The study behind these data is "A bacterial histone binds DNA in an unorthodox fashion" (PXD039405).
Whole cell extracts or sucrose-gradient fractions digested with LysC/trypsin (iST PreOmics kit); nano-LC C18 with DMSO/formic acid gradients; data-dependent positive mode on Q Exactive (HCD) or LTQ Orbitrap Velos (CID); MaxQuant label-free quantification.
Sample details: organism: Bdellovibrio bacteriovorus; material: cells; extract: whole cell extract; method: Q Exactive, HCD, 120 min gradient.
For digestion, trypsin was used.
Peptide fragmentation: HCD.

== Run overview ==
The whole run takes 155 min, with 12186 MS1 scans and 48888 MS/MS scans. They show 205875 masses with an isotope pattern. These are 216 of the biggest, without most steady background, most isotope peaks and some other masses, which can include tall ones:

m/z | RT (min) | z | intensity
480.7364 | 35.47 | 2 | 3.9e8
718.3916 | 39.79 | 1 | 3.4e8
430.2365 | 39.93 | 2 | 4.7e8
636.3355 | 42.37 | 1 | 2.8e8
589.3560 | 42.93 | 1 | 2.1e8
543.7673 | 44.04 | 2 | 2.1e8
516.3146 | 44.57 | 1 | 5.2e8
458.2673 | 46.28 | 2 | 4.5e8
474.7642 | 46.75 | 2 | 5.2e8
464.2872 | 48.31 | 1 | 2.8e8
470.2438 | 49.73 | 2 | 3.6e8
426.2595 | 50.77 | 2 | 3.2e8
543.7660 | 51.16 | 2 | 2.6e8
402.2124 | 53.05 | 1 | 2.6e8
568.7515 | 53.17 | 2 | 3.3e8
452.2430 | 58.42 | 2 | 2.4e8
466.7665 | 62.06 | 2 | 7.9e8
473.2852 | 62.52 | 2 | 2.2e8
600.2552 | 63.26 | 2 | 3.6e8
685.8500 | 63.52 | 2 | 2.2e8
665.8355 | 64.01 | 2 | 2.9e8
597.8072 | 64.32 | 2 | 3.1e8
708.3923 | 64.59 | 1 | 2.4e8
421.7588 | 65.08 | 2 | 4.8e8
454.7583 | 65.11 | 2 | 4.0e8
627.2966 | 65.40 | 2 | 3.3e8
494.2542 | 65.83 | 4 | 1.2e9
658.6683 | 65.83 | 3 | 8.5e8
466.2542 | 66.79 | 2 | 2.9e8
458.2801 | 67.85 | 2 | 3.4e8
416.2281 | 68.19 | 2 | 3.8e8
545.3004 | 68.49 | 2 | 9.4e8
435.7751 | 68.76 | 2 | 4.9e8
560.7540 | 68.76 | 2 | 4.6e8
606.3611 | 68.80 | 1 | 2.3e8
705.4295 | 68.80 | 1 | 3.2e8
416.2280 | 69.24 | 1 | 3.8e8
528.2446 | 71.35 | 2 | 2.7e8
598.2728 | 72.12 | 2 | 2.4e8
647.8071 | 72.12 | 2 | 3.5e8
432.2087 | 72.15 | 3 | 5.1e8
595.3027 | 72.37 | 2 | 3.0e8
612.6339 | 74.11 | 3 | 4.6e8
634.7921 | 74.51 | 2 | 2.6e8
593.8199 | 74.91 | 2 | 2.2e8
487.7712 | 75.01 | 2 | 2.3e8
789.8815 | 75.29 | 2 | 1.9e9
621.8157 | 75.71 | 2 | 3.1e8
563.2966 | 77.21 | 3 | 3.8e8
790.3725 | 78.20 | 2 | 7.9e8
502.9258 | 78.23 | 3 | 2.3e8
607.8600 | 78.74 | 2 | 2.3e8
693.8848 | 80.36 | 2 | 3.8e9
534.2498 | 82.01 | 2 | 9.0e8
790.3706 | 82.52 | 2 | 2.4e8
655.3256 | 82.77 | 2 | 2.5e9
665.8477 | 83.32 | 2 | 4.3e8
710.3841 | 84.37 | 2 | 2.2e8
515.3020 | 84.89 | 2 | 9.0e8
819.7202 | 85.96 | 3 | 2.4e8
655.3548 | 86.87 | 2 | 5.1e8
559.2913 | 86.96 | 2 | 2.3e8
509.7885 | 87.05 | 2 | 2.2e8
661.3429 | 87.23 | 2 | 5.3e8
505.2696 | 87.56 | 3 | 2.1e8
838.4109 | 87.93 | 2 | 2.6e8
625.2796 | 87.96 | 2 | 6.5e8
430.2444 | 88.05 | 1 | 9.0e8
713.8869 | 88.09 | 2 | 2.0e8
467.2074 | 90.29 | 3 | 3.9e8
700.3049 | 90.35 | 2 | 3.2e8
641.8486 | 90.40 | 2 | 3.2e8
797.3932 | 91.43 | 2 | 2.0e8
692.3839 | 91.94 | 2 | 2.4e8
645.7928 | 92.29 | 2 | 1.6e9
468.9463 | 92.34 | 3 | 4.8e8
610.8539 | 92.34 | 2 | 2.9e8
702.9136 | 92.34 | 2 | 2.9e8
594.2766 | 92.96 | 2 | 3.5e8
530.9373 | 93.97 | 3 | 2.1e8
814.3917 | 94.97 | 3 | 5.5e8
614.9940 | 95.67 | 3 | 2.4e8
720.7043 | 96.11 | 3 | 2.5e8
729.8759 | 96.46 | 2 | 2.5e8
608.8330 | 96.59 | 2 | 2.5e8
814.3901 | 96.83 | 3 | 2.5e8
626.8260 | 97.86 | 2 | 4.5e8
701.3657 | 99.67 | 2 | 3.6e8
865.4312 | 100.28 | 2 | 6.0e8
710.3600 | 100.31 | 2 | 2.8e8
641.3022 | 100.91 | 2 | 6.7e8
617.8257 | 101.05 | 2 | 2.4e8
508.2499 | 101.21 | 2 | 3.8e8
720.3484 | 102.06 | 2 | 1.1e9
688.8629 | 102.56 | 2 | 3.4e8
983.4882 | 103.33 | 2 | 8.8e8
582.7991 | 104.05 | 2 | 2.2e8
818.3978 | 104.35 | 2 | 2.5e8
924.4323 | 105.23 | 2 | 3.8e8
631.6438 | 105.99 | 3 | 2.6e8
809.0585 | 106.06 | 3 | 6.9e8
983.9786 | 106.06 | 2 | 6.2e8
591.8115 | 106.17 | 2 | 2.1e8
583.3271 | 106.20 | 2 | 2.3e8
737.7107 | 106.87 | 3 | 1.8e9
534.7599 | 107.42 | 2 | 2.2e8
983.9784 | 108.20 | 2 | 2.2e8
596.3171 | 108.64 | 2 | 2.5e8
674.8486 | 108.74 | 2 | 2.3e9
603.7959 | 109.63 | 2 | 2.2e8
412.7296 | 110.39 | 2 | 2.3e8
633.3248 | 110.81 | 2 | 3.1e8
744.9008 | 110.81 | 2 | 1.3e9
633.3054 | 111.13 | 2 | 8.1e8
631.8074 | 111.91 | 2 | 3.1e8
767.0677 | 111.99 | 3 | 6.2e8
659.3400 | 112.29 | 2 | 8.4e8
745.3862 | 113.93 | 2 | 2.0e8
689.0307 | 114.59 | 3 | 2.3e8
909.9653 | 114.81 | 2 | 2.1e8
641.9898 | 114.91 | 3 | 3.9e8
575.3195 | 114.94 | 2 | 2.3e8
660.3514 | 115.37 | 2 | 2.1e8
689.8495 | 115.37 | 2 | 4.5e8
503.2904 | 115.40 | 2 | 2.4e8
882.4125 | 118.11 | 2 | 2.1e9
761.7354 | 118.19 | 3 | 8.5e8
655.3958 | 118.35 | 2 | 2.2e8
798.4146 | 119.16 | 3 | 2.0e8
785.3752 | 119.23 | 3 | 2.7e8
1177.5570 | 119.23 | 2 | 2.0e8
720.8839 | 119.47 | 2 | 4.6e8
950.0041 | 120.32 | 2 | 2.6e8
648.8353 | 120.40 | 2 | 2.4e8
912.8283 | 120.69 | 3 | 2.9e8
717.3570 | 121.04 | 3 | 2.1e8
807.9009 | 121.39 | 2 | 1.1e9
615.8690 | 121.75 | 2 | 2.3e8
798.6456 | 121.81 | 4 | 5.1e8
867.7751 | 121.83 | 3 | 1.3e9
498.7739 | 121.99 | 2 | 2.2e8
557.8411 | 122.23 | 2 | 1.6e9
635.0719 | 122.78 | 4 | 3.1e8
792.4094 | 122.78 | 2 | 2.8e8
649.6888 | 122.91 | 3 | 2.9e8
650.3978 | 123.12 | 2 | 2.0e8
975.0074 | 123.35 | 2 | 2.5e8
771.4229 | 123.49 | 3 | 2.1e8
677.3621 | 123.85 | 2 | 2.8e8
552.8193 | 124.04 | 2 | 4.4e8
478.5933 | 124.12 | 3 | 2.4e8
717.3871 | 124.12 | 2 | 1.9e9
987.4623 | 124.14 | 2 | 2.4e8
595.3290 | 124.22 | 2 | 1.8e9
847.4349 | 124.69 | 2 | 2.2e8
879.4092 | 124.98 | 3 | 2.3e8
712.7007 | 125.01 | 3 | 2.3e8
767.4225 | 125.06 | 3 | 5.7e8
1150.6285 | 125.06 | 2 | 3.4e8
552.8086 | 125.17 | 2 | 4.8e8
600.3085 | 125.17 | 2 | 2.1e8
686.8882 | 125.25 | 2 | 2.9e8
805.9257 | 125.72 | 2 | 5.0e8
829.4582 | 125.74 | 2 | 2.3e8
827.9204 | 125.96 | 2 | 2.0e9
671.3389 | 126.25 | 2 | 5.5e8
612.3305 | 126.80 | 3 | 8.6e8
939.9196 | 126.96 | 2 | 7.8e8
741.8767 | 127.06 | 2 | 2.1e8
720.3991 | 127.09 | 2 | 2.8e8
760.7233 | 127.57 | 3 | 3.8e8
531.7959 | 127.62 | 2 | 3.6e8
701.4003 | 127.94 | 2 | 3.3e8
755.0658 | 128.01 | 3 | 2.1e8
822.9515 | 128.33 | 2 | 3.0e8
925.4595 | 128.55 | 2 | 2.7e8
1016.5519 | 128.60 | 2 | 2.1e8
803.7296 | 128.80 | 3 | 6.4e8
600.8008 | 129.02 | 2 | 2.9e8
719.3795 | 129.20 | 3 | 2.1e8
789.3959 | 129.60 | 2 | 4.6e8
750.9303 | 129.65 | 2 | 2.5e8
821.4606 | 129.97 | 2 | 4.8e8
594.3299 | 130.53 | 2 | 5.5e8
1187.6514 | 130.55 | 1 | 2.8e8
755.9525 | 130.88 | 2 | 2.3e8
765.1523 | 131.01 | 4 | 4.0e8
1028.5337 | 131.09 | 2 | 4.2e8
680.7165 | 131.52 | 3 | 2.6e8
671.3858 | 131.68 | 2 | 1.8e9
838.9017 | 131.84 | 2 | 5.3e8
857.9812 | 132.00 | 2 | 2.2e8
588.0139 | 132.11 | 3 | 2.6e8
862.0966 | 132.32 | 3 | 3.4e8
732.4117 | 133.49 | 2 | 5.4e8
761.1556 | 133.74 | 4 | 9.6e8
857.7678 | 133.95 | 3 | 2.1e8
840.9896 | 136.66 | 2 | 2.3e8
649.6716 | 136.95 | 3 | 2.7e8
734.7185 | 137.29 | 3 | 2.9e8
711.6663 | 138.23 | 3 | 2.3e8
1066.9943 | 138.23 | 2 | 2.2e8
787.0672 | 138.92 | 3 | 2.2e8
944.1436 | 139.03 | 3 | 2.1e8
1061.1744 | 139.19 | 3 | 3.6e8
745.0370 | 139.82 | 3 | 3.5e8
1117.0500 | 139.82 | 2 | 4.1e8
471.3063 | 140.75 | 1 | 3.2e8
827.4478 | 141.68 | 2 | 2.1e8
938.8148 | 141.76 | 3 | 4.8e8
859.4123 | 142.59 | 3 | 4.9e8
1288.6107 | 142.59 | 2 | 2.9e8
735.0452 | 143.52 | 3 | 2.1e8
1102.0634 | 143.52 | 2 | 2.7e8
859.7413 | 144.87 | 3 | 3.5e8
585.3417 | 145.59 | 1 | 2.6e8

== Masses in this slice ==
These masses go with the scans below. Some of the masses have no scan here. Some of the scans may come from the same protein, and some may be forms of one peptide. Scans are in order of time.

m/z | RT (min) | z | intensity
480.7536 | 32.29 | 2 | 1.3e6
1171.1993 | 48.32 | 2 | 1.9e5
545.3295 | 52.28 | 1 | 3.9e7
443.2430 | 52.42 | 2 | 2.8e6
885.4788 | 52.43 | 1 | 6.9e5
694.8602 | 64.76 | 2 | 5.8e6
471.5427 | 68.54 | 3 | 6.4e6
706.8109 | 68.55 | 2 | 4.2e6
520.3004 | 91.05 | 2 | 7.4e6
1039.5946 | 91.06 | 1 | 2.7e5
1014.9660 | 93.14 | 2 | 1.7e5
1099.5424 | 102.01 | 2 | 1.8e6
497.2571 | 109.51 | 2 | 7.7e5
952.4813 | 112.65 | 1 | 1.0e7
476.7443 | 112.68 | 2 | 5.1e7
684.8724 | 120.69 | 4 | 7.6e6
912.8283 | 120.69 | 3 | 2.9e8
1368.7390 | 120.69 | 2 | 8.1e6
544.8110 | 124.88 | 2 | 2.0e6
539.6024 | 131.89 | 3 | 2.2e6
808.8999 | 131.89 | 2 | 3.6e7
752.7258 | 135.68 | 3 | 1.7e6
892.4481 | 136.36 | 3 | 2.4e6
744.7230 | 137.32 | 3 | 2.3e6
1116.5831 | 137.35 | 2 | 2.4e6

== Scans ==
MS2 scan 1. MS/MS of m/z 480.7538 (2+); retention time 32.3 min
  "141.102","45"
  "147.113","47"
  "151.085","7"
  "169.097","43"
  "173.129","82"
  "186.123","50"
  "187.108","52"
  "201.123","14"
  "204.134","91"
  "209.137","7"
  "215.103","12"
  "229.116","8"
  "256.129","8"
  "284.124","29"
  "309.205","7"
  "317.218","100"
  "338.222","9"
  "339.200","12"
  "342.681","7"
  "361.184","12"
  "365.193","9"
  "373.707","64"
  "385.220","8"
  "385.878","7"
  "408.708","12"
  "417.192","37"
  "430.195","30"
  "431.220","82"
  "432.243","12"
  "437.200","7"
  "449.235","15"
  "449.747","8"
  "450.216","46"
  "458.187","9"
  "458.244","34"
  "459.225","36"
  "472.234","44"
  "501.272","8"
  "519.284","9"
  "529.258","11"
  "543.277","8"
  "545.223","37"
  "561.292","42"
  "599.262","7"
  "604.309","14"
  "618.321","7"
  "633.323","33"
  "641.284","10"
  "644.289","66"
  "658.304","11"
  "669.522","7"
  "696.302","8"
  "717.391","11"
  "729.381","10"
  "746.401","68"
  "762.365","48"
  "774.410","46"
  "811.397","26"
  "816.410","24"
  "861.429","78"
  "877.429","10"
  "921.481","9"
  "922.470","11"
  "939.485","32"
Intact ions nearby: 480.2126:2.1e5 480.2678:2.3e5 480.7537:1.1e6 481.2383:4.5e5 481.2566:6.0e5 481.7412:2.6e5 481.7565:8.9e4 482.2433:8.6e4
Best candidate: VDK[+57.0215]EDLGK 0.75
From: RNA-binding protein KhpA (khpA, Q6ML95), if the peptide is right
Ions assigned: 147.113: y1, 186.123: y2-H2O, 187.108: a2, 201.123: int(DL-CO), 204.134: y2, 215.103: b2, 229.116: int(DL), 256.129: b4-H2O^2, 317.218: y3, 365.193: y6-NH3^2, 373.707: y6^2, 430.195: int(DK[+57.0215]E), 431.220: y7^2, 432.243: y4, 472.234: precursor-NH3^2, 529.258: b4, 543.277: y5-H2O, 545.223: int(DK[+57.0215]ED), 561.292: y5, 644.289: b5, 729.381: y6-NH3, 746.401: y6, 861.429: y7

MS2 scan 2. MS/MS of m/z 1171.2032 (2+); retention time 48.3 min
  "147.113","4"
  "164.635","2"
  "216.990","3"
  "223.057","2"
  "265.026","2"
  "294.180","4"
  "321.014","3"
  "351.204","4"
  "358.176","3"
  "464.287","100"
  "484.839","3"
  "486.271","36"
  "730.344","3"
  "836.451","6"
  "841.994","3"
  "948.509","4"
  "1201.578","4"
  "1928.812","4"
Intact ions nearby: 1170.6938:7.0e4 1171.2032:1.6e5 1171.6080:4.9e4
Best candidate: unidentified

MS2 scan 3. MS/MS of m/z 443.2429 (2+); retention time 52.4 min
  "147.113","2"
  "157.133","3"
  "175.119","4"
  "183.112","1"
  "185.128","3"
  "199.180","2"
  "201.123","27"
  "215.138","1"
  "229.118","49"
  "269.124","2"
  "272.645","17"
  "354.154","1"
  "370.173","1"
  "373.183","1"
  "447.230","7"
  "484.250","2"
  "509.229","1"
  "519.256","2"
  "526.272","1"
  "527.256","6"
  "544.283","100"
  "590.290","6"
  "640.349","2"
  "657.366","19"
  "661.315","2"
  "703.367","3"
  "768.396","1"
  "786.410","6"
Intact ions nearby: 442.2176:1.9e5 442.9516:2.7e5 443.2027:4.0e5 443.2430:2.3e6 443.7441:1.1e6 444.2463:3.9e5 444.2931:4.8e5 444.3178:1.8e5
Best candidate: VEIPGNTR 0.99
From: Cupin type-2 domain-containing protein (Bd0870, Q6MPI3)
Ions assigned: 175.119: y1, 201.123: a2, 229.118: b2, 269.124: int(PGN), 272.645: y5^2, 370.173: int(PGNT), 373.183: y3-NH3, 447.230: y4, 526.272: y5-H2O, 527.256: y5-NH3, 544.283: y5, 657.366: y6, 768.396: y7-H2O, 786.410: y7

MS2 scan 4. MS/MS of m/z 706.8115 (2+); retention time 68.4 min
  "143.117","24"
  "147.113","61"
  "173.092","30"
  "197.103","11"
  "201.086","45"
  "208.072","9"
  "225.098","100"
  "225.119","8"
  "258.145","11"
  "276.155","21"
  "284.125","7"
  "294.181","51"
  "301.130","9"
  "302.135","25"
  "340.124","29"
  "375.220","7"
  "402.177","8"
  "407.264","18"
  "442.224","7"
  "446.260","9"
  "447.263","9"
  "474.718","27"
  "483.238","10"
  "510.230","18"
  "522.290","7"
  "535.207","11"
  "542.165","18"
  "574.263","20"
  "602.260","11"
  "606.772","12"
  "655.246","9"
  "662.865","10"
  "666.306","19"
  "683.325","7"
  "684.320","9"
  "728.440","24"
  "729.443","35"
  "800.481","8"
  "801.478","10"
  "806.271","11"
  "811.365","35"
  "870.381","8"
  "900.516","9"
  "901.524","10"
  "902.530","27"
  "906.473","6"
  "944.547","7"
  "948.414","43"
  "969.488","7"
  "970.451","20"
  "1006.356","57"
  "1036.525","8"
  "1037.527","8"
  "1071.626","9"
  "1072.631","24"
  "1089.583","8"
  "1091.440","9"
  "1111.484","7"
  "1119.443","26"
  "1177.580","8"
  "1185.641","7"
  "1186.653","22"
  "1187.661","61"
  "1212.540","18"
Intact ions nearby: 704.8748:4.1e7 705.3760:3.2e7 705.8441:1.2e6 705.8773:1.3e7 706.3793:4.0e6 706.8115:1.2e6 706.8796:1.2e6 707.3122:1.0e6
Best candidate: AETYHC[+57.0215]EDLFK 0.99
From: Ribosome-binding ATPase YchF (ychF, Q6MJR2)
Ions assigned: 147.113: y1, 173.092: a2, 201.086: b2, 284.125: b3-H2O, 294.181: y2, 302.135: b3, 402.177: int(TYH), 407.264: y3, 474.718: y7^2, 522.290: y4, 542.165: int(HC[+57.0215]ED), 574.263: a5, 602.260: b5, 606.772: y9^2, 811.365: y6, 948.414: y7, 1006.356: b8, 1091.440: a9, 1111.484: y8, 1119.443: b9, 1212.540: y9

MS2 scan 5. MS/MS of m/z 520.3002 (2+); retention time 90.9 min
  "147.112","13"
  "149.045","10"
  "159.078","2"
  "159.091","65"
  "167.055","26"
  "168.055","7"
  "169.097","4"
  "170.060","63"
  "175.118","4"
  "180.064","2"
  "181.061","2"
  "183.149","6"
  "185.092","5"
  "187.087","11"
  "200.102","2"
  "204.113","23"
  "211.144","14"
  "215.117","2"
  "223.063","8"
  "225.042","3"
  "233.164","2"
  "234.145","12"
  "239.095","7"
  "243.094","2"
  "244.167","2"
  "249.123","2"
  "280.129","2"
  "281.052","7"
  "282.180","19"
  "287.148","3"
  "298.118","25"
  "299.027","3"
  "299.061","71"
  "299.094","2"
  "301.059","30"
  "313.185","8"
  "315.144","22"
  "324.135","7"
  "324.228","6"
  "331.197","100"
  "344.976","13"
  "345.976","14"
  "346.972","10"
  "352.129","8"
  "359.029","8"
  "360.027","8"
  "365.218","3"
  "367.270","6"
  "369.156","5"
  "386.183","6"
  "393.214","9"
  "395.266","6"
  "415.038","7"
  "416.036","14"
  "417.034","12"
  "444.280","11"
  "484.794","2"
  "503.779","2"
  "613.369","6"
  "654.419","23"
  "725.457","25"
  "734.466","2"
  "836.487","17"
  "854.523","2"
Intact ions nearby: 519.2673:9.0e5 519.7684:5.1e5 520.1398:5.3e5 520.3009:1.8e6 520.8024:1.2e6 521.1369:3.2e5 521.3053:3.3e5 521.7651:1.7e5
Best candidate: WQAPIIPSK 0.99
From: Cupin type-2 domain-containing protein (Bd0870, Q6MPI3)
Ions assigned: 147.112: y1, 159.091: immonium W, 169.097: int(AP), 183.149: int(PI-CO), 185.092: int(PS), 200.102: int(QA), 211.144: int(PI), 234.145: y2, 282.180: int(API), 287.148: a2, 298.118: b2-NH3, 313.185: y3-H2O, 315.144: b2, 324.228: int(PII), 331.197: y3, 369.156: b3-NH3, 386.183: b3, 395.266: int(APII), 444.280: y4, 654.419: y6, 725.457: y7, 836.487: y8-NH3

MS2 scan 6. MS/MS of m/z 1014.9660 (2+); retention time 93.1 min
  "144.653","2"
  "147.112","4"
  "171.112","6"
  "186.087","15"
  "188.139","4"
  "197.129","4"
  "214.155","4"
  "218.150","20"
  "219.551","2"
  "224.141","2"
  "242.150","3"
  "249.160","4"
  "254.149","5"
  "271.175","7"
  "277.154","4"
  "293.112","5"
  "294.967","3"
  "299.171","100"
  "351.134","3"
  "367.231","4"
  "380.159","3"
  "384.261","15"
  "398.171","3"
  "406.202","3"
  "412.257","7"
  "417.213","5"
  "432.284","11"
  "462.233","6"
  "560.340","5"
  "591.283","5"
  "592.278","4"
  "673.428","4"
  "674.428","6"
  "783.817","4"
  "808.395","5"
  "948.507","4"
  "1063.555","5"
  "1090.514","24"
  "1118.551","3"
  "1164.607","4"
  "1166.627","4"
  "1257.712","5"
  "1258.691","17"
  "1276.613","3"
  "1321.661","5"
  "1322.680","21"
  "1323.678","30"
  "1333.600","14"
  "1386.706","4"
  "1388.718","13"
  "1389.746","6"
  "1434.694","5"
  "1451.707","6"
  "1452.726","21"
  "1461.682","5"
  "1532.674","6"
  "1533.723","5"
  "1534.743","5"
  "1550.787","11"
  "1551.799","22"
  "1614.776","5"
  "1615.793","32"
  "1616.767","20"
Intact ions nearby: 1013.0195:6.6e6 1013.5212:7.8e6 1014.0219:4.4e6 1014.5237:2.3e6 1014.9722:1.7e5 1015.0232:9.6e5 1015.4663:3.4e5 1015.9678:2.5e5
Best candidate: FSYVAQGGEPC[+57.0215]VTVC[+57.0215]AQR 0.85
From: Cupin type-2 domain-containing protein (Bd0870, Q6MPI3)
Ions assigned: 380.159: b3-H2O, 398.171: b3, 1090.514: y9, 1333.600: y12

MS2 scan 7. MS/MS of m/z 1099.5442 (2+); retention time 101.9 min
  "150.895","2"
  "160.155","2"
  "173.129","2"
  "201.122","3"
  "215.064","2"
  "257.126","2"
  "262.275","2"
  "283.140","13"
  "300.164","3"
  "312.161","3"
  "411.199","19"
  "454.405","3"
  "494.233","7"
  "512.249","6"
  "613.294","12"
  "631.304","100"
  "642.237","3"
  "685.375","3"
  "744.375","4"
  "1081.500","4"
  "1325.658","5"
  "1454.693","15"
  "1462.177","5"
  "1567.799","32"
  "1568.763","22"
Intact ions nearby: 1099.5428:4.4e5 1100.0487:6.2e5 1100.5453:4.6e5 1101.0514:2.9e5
Best candidate: SLVDKPENVEVDEIPGQQTT 0.60
From: RNA-binding protein KhpA (khpA, Q6ML95), if the peptide is right
Ions assigned: 173.129: a2, 201.122: b2, 257.126: int(QQ), 283.140: int(PGQ), 411.199: int(PGQQ), 512.249: int(PGQQT), 613.294: y6-H2O, 631.304: y6, 744.375: y7, 1325.658: b12, 1454.693: b13, 1567.799: b14

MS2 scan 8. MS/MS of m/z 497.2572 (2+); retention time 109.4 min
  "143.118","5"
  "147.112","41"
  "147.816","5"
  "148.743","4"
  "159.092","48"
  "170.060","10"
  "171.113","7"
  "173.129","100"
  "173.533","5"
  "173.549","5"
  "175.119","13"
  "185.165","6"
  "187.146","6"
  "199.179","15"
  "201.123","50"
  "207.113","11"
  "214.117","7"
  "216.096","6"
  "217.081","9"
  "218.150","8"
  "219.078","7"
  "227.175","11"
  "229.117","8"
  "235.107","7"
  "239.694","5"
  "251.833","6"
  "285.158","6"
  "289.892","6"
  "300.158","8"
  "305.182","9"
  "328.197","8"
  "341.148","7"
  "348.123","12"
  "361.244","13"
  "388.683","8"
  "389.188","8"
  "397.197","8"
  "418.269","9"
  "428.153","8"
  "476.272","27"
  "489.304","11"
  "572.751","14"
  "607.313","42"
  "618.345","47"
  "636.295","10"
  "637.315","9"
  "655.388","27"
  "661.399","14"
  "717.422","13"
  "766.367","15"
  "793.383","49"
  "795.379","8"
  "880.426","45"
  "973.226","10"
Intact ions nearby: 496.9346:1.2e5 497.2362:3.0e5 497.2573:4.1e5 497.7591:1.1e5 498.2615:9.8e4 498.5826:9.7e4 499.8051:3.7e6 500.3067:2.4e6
Best candidate: LSWMDTIK 0.99
From: AmpG protein (Bd0333, Q6MQW9)
Ions assigned: 147.112: y1, 159.092: immonium W, 173.129: a2, 201.123: b2, 217.081: int(DT), 348.123: int(MDT), 361.244: y3, 388.683: y6-NH3^2, 397.197: y6^2, 476.272: y4, 607.313: y5, 793.383: y6, 880.426: y7

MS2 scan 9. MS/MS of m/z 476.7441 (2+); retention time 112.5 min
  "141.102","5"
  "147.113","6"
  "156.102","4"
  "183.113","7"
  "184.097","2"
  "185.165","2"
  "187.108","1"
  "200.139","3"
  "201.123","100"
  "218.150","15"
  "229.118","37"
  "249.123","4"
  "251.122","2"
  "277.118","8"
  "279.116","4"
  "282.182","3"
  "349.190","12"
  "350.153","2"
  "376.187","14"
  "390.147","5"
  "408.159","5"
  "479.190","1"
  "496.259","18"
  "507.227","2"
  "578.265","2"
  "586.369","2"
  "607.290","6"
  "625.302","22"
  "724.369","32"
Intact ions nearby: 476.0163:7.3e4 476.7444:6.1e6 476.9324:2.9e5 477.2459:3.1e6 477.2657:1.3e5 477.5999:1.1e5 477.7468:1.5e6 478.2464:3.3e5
Best candidate: DLVEFMAK 0.99
From: RNA-binding protein KhpA (khpA, Q6ML95)
Ions assigned: 147.113: y1, 200.139: y2-H2O, 201.123: a2, 218.150: y2, 229.118: b2, 249.123: int(EF-CO), 251.122: int(FM-CO), 277.118: int(EF), 279.116: int(FM), 349.190: y3, 350.153: int(FMA), 376.187: int(VEF), 390.147: int(EFM-H2O), 408.159: int(EFM), 496.259: y4, 507.227: int(VEFM), 607.290: y5-H2O, 625.302: y5, 724.369: y6

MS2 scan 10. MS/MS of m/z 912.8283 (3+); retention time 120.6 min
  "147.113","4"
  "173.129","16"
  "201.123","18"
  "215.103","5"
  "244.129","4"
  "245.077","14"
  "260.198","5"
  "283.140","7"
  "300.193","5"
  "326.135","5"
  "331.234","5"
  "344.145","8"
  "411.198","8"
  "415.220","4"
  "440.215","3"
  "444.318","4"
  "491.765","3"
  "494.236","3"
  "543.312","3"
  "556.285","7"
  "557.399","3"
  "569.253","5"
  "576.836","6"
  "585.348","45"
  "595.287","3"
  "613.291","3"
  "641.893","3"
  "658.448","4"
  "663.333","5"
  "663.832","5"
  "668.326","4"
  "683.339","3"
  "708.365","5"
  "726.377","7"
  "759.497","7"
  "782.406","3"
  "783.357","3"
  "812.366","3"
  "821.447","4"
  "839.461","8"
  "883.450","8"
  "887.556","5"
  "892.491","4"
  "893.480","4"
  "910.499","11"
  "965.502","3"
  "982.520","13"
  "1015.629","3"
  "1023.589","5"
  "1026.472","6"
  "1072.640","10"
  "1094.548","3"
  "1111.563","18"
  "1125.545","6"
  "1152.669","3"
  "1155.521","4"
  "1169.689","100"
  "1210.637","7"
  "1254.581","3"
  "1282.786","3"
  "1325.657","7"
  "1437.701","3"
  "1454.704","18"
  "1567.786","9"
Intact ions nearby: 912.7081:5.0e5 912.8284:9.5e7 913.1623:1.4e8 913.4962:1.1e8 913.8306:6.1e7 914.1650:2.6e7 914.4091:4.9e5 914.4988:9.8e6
Best candidate: SLVDKPENVEVDEIPGQQTTLLALK 0.99
From: RNA-binding protein KhpA (khpA, Q6ML95)
Ions assigned: 147.113: y1, 173.129: a2, 201.123: b2, 215.103: int(VD), 244.129: int(DK), 245.077: int(DE), 260.198: y2, 283.140: int(PGQ), 300.193: b3, 326.135: int(EVD-H2O), 331.234: y3, 344.145: int(EVD), 411.198: int(PGQQ), 415.220: b4, 440.215: int(PENV), 444.318: y4, 491.765: b9^2, 543.312: b5, 556.285: b10^2, 557.399: y5, 569.253: int(PENVE), 576.836: y11-NH3^2, 585.348: y11^2, 613.291: int(PGQQTT), 641.893: y12^2, 658.448: y6, 663.333: b12^2, 663.832: b12^2 13C, 668.326: int(PENVEV), 759.497: y7, 883.450: b8, 887.556: y8, 965.502: b9-NH3, 982.520: b9, 1072.640: y10, 1111.563: b10, 1152.669: y11-NH3, 1169.689: y11, 1210.637: b11, 1325.657: b12, 1454.704: b13, 1567.786: b14

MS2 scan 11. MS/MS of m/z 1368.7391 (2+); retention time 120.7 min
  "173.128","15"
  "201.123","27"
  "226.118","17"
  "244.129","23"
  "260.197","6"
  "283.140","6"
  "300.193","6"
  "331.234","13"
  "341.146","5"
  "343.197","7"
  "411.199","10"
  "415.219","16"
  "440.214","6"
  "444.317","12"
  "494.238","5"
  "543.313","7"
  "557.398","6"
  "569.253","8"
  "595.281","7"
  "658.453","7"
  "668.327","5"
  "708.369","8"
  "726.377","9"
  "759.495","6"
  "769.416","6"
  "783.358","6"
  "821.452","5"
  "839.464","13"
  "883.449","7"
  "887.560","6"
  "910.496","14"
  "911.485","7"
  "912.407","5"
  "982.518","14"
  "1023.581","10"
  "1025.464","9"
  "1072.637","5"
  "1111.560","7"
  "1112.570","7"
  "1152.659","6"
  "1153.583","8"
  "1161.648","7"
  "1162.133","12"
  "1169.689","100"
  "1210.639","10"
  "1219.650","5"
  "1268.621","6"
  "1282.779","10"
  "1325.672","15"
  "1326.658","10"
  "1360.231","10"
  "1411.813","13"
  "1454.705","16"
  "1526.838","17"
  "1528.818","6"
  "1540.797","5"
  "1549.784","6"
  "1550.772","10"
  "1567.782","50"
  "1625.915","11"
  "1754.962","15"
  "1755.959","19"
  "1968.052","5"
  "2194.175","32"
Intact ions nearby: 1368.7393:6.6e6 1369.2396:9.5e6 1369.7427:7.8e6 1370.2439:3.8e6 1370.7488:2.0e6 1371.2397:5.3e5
The same neutral mass as scan 10, at another charge and at about the same time. The peaks in common include scan 10's y3, y4, y5, y6, y7, y8, y10 and y11.
Best candidate: SLVDKPENVEVDEIPGQQTTLLALK 0.99
From: RNA-binding protein KhpA (khpA, Q6ML95)
Ions assigned: 173.128: a2, 201.123: b2, 244.129: int(DK), 260.197: y2, 283.140: int(PGQ), 300.193: b3, 331.234: y3, 341.146: int(PEN), 343.197: int(VDK), 411.199: int(PGQQ), 415.219: b4, 440.214: int(PENV), 444.317: y4, 543.313: b5, 557.398: y5, 569.253: int(PENVE), 658.453: y6, 668.327: int(PENVEV), 759.495: y7, 769.416: b7, 883.449: b8, 887.560: y8, 982.518: b9, 1072.637: y10, 1111.560: b10, 1112.570: b10 13C, 1152.659: y11-NH3, 1161.648: y21^2, 1169.689: y11, 1210.639: b11, 1282.779: y12, 1325.672: b12, 1360.231: precursor-NH3^2, 1411.813: y13, 1454.705: b13, 1526.838: y14, 1549.784: b14-H2O, 1550.772: b14-NH3, 1567.782: b14, 1625.915: y15, 1754.962: y16, 1755.959: y16 13C, 1968.052: y18, 2194.175: y20

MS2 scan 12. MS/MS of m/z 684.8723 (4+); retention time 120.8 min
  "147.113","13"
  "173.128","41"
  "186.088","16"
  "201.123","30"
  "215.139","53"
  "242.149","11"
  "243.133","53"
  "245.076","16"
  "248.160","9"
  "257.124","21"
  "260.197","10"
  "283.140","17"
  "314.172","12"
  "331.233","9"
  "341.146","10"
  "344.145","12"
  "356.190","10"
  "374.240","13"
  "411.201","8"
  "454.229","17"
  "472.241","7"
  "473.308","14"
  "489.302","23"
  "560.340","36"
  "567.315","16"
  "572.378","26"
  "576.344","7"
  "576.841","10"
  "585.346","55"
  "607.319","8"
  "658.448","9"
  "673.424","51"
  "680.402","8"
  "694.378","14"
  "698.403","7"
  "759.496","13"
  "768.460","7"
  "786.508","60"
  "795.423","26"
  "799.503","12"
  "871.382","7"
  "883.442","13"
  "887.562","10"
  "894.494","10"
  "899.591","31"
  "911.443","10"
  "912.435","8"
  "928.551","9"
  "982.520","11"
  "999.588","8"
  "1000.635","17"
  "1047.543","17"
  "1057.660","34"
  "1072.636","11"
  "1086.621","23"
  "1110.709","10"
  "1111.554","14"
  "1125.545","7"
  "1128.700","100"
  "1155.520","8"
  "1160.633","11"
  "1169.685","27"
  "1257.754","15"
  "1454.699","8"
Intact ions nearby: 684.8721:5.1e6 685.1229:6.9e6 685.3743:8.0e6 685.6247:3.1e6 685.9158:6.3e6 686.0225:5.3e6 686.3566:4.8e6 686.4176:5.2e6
Same neutral mass as scan 10, at another charge and at about the same time. Shared peaks include scan 10's y2, y3, y6, y7, y8, y10, y11 and y11^2.
Best candidate: SLVDKPENVEVDEIPGQQTTLLALK 0.99
From: RNA-binding protein KhpA (khpA, Q6ML95)
Ions assigned: 147.113: y1, 173.128: a2, 201.123: b2, 260.197: y2, 283.140: int(PGQ), 331.233: y3, 341.146: int(PEN), 344.145: int(EVD), 411.201: int(PGQQ), 576.344: y11-H2O^2, 576.841: y11-NH3^2, 585.346: y11^2, 658.448: y6, 759.496: y7, 883.442: b8, 887.562: y8, 982.520: b9, 1072.636: y10, 1111.554: b10, 1169.685: y11, 1454.699: b13
Another precursor seems to contribute: LQVEHPITEIVTGYDLVK, charge 3, m/z 685.38; its peaks: 242.149: b2, 607.319: b5, 694.378: y6, 795.423: y7, 894.494: y8, 1047.543: b9, 1160.633: b10

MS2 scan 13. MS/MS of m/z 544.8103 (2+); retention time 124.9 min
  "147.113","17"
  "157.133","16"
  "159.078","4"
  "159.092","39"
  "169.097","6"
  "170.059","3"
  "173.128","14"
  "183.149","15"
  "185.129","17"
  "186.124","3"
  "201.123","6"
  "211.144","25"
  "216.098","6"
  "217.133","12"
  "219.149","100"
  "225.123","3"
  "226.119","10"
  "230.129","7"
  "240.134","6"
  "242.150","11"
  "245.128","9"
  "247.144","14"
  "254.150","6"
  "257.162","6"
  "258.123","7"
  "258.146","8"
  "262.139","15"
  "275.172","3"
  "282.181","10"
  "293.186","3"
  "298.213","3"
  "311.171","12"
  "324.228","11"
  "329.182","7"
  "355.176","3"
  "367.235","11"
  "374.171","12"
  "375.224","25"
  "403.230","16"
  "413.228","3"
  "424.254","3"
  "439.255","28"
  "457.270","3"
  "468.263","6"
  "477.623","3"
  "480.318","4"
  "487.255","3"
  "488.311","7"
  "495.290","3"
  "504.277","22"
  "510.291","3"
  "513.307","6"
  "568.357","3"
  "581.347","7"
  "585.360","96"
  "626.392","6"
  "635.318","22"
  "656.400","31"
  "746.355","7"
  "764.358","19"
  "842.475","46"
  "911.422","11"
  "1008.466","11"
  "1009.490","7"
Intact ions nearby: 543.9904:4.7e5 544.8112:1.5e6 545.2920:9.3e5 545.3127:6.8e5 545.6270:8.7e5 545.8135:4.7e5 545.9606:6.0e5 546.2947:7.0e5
Best candidate: FVWAPLIDK 0.99
From: AmpG protein (Bd0333, Q6MQW9)
Ions assigned: 147.113: y1, 159.092: immonium W, 169.097: int(AP), 183.149: int(PL-CO), 211.144: int(PL), 219.149: a2, 230.129: int(WA-CO), 247.144: b2, 258.123: int(WA), 262.139: y2, 282.181: int(APL), 293.186: y5^2, 324.228: int(PLI), 355.176: int(WAP), 375.224: y3, 413.228: y7-NH3^2, 439.255: int(PLID), 468.263: int(WAPL), 488.311: y4, 585.360: y5, 656.400: y6, 842.475: y7

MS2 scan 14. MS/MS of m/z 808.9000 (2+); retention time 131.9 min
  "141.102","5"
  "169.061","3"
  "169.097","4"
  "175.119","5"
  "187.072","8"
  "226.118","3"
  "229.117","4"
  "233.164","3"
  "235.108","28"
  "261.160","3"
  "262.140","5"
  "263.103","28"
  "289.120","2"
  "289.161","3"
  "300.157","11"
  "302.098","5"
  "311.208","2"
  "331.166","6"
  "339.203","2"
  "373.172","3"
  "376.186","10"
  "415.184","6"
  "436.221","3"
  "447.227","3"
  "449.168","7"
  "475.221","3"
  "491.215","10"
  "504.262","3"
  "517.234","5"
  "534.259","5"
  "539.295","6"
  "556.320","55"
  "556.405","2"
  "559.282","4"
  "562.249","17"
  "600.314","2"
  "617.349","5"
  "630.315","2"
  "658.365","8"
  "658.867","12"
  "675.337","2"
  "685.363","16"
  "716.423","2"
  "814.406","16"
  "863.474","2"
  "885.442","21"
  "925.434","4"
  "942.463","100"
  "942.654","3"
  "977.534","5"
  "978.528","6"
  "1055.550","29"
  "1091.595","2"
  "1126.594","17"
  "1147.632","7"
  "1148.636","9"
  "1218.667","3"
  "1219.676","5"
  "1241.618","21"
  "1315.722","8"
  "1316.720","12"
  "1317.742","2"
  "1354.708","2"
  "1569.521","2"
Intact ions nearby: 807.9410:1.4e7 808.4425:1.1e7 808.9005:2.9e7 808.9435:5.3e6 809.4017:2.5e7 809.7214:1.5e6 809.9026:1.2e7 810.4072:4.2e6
Best candidate: DFLDALGAEEPGLNR 0.99
From: Ribosome-binding ATPase YchF (ychF, Q6MJR2)
Ions assigned: 175.119: y1, 229.117: int(LD), 233.164: int(FL-CO), 235.108: a2, 261.160: int(FL), 263.103: b2, 289.161: y2, 376.186: b3, 447.227: int(FLDA), 491.215: b4, 534.259: a5, 539.295: y5-NH3, 556.320: y5, 562.249: b5, 675.337: b6, 685.363: y6, 814.406: y7, 885.442: y8, 925.434: y9-NH3, 942.463: y9, 1055.550: y10, 1126.594: y11, 1241.618: y12, 1354.708: y13
Another precursor seems to contribute: EGIPAGLNFVLLEDK, charge 2, m/z 807.94; its peaks: 187.072: b2, 262.140: y2, 300.157: b3, 617.349: y5, 716.423: y6, 977.534: y8, 1147.632: y10, 1218.667: y11, 1315.722: y12

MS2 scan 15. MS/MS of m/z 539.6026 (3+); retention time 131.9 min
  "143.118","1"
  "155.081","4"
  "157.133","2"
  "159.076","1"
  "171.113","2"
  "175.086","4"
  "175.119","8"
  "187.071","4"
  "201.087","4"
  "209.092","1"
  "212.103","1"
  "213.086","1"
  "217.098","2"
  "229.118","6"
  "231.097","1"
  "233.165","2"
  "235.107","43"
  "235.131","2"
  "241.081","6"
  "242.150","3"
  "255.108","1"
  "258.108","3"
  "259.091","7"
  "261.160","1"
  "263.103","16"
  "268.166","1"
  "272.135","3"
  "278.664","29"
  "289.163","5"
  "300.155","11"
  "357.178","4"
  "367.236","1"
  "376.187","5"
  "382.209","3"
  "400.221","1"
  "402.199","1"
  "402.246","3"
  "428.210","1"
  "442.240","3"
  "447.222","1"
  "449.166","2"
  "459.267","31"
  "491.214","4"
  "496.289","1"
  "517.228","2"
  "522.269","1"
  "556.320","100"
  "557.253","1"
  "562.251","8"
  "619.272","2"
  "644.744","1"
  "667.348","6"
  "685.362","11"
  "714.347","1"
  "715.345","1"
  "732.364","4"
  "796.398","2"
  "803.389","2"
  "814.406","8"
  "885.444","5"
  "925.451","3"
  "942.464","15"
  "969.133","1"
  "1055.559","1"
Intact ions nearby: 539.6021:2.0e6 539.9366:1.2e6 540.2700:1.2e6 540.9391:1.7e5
Same neutral mass as scan 14, in a different charge state and at about the same time. The peaks in common include that scan's y1, y2, y5, y6, y7, y8, y9 and y10.
Best candidate: DFLDALGAEEPGLNR 0.99
From: Ribosome-binding ATPase YchF (ychF, Q6MJR2)
Ions assigned: 143.118: int(LG-CO), 155.081: int(PG), 159.076: int(DA-CO), 171.113: int(LG), 175.119: y1, 187.071: int(DA), 201.087: int(AE), 229.118: int(LD), 231.097: int(EE-CO), 233.165: int(FL-CO), 235.107: a2, 241.081: int(EE-H2O), 242.150: int(ALG), 258.108: int(GAE), 259.091: int(EE), 261.160: int(FL), 263.103: b2, 268.166: int(PGL), 272.135: y2-NH3, 278.664: y5^2, 289.163: y2, 300.155: int(LDA), 357.178: int(DALG), 376.187: b3, 382.209: int(PGLN), 402.246: y3, 442.240: y4-NH3, 447.222: int(FLDA), 459.267: y4, 491.214: b4, 556.320: y5, 562.251: b5, 667.348: y6-H2O, 685.362: y6, 714.347: b7-H2O, 732.364: b7, 796.398: y7-H2O, 803.389: b8, 814.406: y7, 885.444: y8, 942.464: y9, 1055.559: y10

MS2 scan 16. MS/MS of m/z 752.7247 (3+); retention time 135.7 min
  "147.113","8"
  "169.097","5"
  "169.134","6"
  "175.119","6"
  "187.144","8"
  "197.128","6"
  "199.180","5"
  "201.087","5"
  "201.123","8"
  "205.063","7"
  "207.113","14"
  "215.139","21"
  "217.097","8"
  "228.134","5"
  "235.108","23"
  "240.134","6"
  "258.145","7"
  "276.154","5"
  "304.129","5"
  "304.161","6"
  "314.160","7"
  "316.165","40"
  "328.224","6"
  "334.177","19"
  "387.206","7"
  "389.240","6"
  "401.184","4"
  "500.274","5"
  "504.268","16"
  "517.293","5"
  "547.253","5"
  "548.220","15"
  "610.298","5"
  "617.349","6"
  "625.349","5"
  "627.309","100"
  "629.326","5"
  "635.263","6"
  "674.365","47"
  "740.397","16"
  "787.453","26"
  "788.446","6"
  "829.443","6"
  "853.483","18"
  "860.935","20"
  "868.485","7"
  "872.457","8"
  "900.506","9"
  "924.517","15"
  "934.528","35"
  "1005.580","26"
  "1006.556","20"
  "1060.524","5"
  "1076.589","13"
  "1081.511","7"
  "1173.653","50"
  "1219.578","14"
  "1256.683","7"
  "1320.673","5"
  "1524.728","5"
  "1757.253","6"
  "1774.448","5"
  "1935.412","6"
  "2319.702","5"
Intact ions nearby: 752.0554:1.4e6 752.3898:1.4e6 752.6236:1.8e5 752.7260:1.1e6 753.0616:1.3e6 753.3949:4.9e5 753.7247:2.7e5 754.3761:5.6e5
Best candidate: TILIC[+57.0215]SAMEAEIALLPPEER 0.90
From: Ribosome-binding ATPase YchF (ychF, Q6MJR2)
Ions assigned: 175.119: y1, 187.144: a2, 197.128: b2-H2O, 215.139: b2, 304.161: y2, 314.160: y5^2, 328.224: b3, 387.206: int(LIC[+57.0215]), 627.309: y5, 740.397: y6, 853.483: y7, 924.517: y8, 1219.578: b11

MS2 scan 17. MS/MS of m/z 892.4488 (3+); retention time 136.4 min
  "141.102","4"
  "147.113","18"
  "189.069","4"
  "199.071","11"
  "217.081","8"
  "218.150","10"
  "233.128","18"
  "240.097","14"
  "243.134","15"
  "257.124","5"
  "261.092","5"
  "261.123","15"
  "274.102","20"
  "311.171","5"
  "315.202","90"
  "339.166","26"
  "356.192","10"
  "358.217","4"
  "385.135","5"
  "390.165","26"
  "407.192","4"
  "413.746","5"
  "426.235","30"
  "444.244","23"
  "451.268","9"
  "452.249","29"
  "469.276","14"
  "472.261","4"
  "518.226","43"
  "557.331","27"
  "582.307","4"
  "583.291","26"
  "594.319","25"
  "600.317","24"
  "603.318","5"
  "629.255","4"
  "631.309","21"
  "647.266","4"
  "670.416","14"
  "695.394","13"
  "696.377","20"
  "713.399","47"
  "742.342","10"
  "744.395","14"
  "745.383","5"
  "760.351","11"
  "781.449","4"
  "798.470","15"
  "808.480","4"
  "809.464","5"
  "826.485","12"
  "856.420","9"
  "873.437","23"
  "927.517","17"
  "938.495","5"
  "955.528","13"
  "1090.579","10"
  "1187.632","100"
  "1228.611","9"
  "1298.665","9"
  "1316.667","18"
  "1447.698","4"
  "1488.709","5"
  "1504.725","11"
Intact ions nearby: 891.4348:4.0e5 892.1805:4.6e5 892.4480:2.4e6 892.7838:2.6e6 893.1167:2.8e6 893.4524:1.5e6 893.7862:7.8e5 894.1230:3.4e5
Best candidate: QQVLMILESEGMEPYEQILEPAK 0.99
From: Cupin type-2 domain-containing protein (Bd0870, Q6MPI3)
Ions assigned: 147.113: y1, 189.069: int(GM), 199.071: int(ES-H2O), 217.081: int(ES), 218.150: y2, 233.128: int(PY-CO), 240.097: b2-NH3, 243.134: int(LE), 257.124: b2, 261.092: int(ME), 261.123: int(PY), 274.102: int(SEG), 315.202: y3, 339.166: b3-NH3, 356.192: b3, 358.217: int(LMI), 390.165: int(EPY), 426.235: y4-H2O, 444.244: y4, 451.268: b4-H2O, 452.249: b4-NH3, 469.276: b4, 472.261: int(QVLM), 518.226: int(PYEQ), 557.331: y5, 582.307: b5-H2O, 583.291: b5-NH3, 594.319: y10^2, 600.317: b5, 631.309: int(PYEQI), 670.416: y6, 695.394: b6-H2O, 696.377: b6-NH3, 713.399: b6, 744.395: int(PYEQIL), 781.449: y7-NH3, 798.470: y7, 808.480: b7-H2O, 809.464: b7-NH3, 826.485: b7, 927.517: y8, 938.495: b8-NH3, 955.528: b8, 1090.579: y9, 1187.632: y10, 1228.611: b11, 1298.665: y11-H2O, 1316.667: y11, 1447.698: y12, 1488.709: b13, 1504.725: y13

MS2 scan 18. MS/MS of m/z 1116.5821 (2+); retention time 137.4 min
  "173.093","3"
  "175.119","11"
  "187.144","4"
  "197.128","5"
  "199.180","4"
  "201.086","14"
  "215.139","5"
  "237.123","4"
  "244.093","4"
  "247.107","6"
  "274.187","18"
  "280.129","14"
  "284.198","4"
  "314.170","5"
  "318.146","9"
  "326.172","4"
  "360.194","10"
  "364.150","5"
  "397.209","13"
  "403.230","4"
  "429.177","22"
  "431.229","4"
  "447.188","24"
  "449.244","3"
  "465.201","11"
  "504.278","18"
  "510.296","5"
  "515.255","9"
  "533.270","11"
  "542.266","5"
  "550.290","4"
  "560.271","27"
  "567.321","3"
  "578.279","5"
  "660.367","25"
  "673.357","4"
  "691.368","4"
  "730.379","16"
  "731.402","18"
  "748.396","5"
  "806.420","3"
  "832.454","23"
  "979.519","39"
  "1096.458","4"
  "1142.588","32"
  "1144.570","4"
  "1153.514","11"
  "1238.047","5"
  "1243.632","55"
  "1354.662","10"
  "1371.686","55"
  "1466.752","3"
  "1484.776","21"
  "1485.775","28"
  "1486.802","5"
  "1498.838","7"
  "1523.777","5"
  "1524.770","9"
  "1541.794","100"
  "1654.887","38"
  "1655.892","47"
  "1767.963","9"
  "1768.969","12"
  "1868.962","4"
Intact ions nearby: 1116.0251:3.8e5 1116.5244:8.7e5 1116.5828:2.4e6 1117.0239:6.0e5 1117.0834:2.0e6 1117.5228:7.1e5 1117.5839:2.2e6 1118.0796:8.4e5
Best candidate: EAYTLLGLQTYFTAGVTEVR 0.99
From: Ribosome-binding ATPase YchF (ychF, Q6MJR2)
Ions assigned: 173.093: a2, 175.119: y1, 187.144: int(TL-CO), 197.128: int(TL-H2O), 201.086: b2, 215.139: int(TL), 274.187: y2, 284.198: int(LLG), 364.150: b3, 403.230: y3, 447.188: b4-H2O, 465.201: b4, 504.278: y4, 550.290: a5, 560.271: b5-H2O, 578.279: b5, 660.367: y6, 673.357: b6-H2O, 691.368: b6, 730.379: b7-H2O, 731.402: y7, 748.396: b7, 832.454: y8, 979.519: y9, 1142.588: y10, 1243.632: y11, 1354.662: y12-NH3, 1371.686: y12, 1466.752: y13-H2O, 1484.776: y13, 1485.775: y13 13C, 1523.777: y14-H2O, 1524.770: y14-NH3, 1541.794: y14, 1654.887: y15, 1655.892: y15 13C, 1767.963: y16, 1768.969: y16 13C

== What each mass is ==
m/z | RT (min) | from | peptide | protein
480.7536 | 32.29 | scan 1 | VDK[+57.0215]EDLGK (uncertain) | khpA, if the peptide is right
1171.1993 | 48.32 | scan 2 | not assigned | -
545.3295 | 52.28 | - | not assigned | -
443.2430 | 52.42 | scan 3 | VEIPGNTR | Cupin type-2 domain-containing protein (Q6MPI3)
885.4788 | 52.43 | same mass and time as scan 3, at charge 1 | VEIPGNTR | Cupin type-2 domain-containing protein (Q6MPI3)
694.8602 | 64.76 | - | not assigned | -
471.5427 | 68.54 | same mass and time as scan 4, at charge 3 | AETYHC[+57.0215]EDLFK | ychF
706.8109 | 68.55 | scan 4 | AETYHC[+57.0215]EDLFK | ychF
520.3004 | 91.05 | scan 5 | WQAPIIPSK | Cupin type-2 domain-containing protein (Q6MPI3)
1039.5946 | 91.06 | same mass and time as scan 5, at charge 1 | WQAPIIPSK | Cupin type-2 domain-containing protein (Q6MPI3)
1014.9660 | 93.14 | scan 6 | FSYVAQGGEPC[+57.0215]VTVC[+57.0215]AQR | Cupin type-2 domain-containing protein (Q6MPI3)
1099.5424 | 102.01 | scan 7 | SLVDKPENVEVDEIPGQQTT (uncertain) | khpA, if the peptide is right
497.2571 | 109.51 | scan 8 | LSWMDTIK | AmpG protein (Q6MQW9)
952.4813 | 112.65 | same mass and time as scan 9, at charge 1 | DLVEFMAK | khpA
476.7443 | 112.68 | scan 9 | DLVEFMAK | khpA
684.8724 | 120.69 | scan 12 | SLVDKPENVEVDEIPGQQTTLLALK | khpA
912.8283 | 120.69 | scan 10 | SLVDKPENVEVDEIPGQQTTLLALK | khpA
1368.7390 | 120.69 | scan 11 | SLVDKPENVEVDEIPGQQTTLLALK | khpA
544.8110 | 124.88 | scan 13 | FVWAPLIDK | AmpG protein (Q6MQW9)
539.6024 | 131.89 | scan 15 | DFLDALGAEEPGLNR | ychF
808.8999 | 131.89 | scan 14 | DFLDALGAEEPGLNR | ychF
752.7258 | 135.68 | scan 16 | TILIC[+57.0215]SAMEAEIALLPPEER | ychF
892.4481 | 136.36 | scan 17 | QQVLMILESEGMEPYEQILEPAK | Cupin type-2 domain-containing protein (Q6MPI3)
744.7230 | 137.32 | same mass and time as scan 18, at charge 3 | EAYTLLGLQTYFTAGVTEVR | ychF
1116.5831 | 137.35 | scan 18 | EAYTLLGLQTYFTAGVTEVR | ychF

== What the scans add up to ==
- Scans 3, 5, 6 and 17: 4 peptides of Cupin type-2 domain-containing protein (Bd0870, Q6MPI3). These scans cover residues 6-37 and 74-99 of its 101 residues.
- Scans 4, 14, 15, 16 and 18: 4 peptides of Ribosome-binding ATPase YchF (ychF, Q6MJR2). These scans cover residues 236-255, 257-271, 275-294 and 322-332 of its 366 residues.
- Scans 8 and 13: 2 peptides of AmpG protein (Bd0333, Q6MQW9). These scans cover residues 10-17 and 73-81 of its 447 residues.
- Scans 9, 10, 11 and 12: 2 peptides of RNA-binding protein KhpA (khpA, Q6ML95). These scans cover residues 10-42 of its 83 residues. Scans 1 and 7 may belong here too.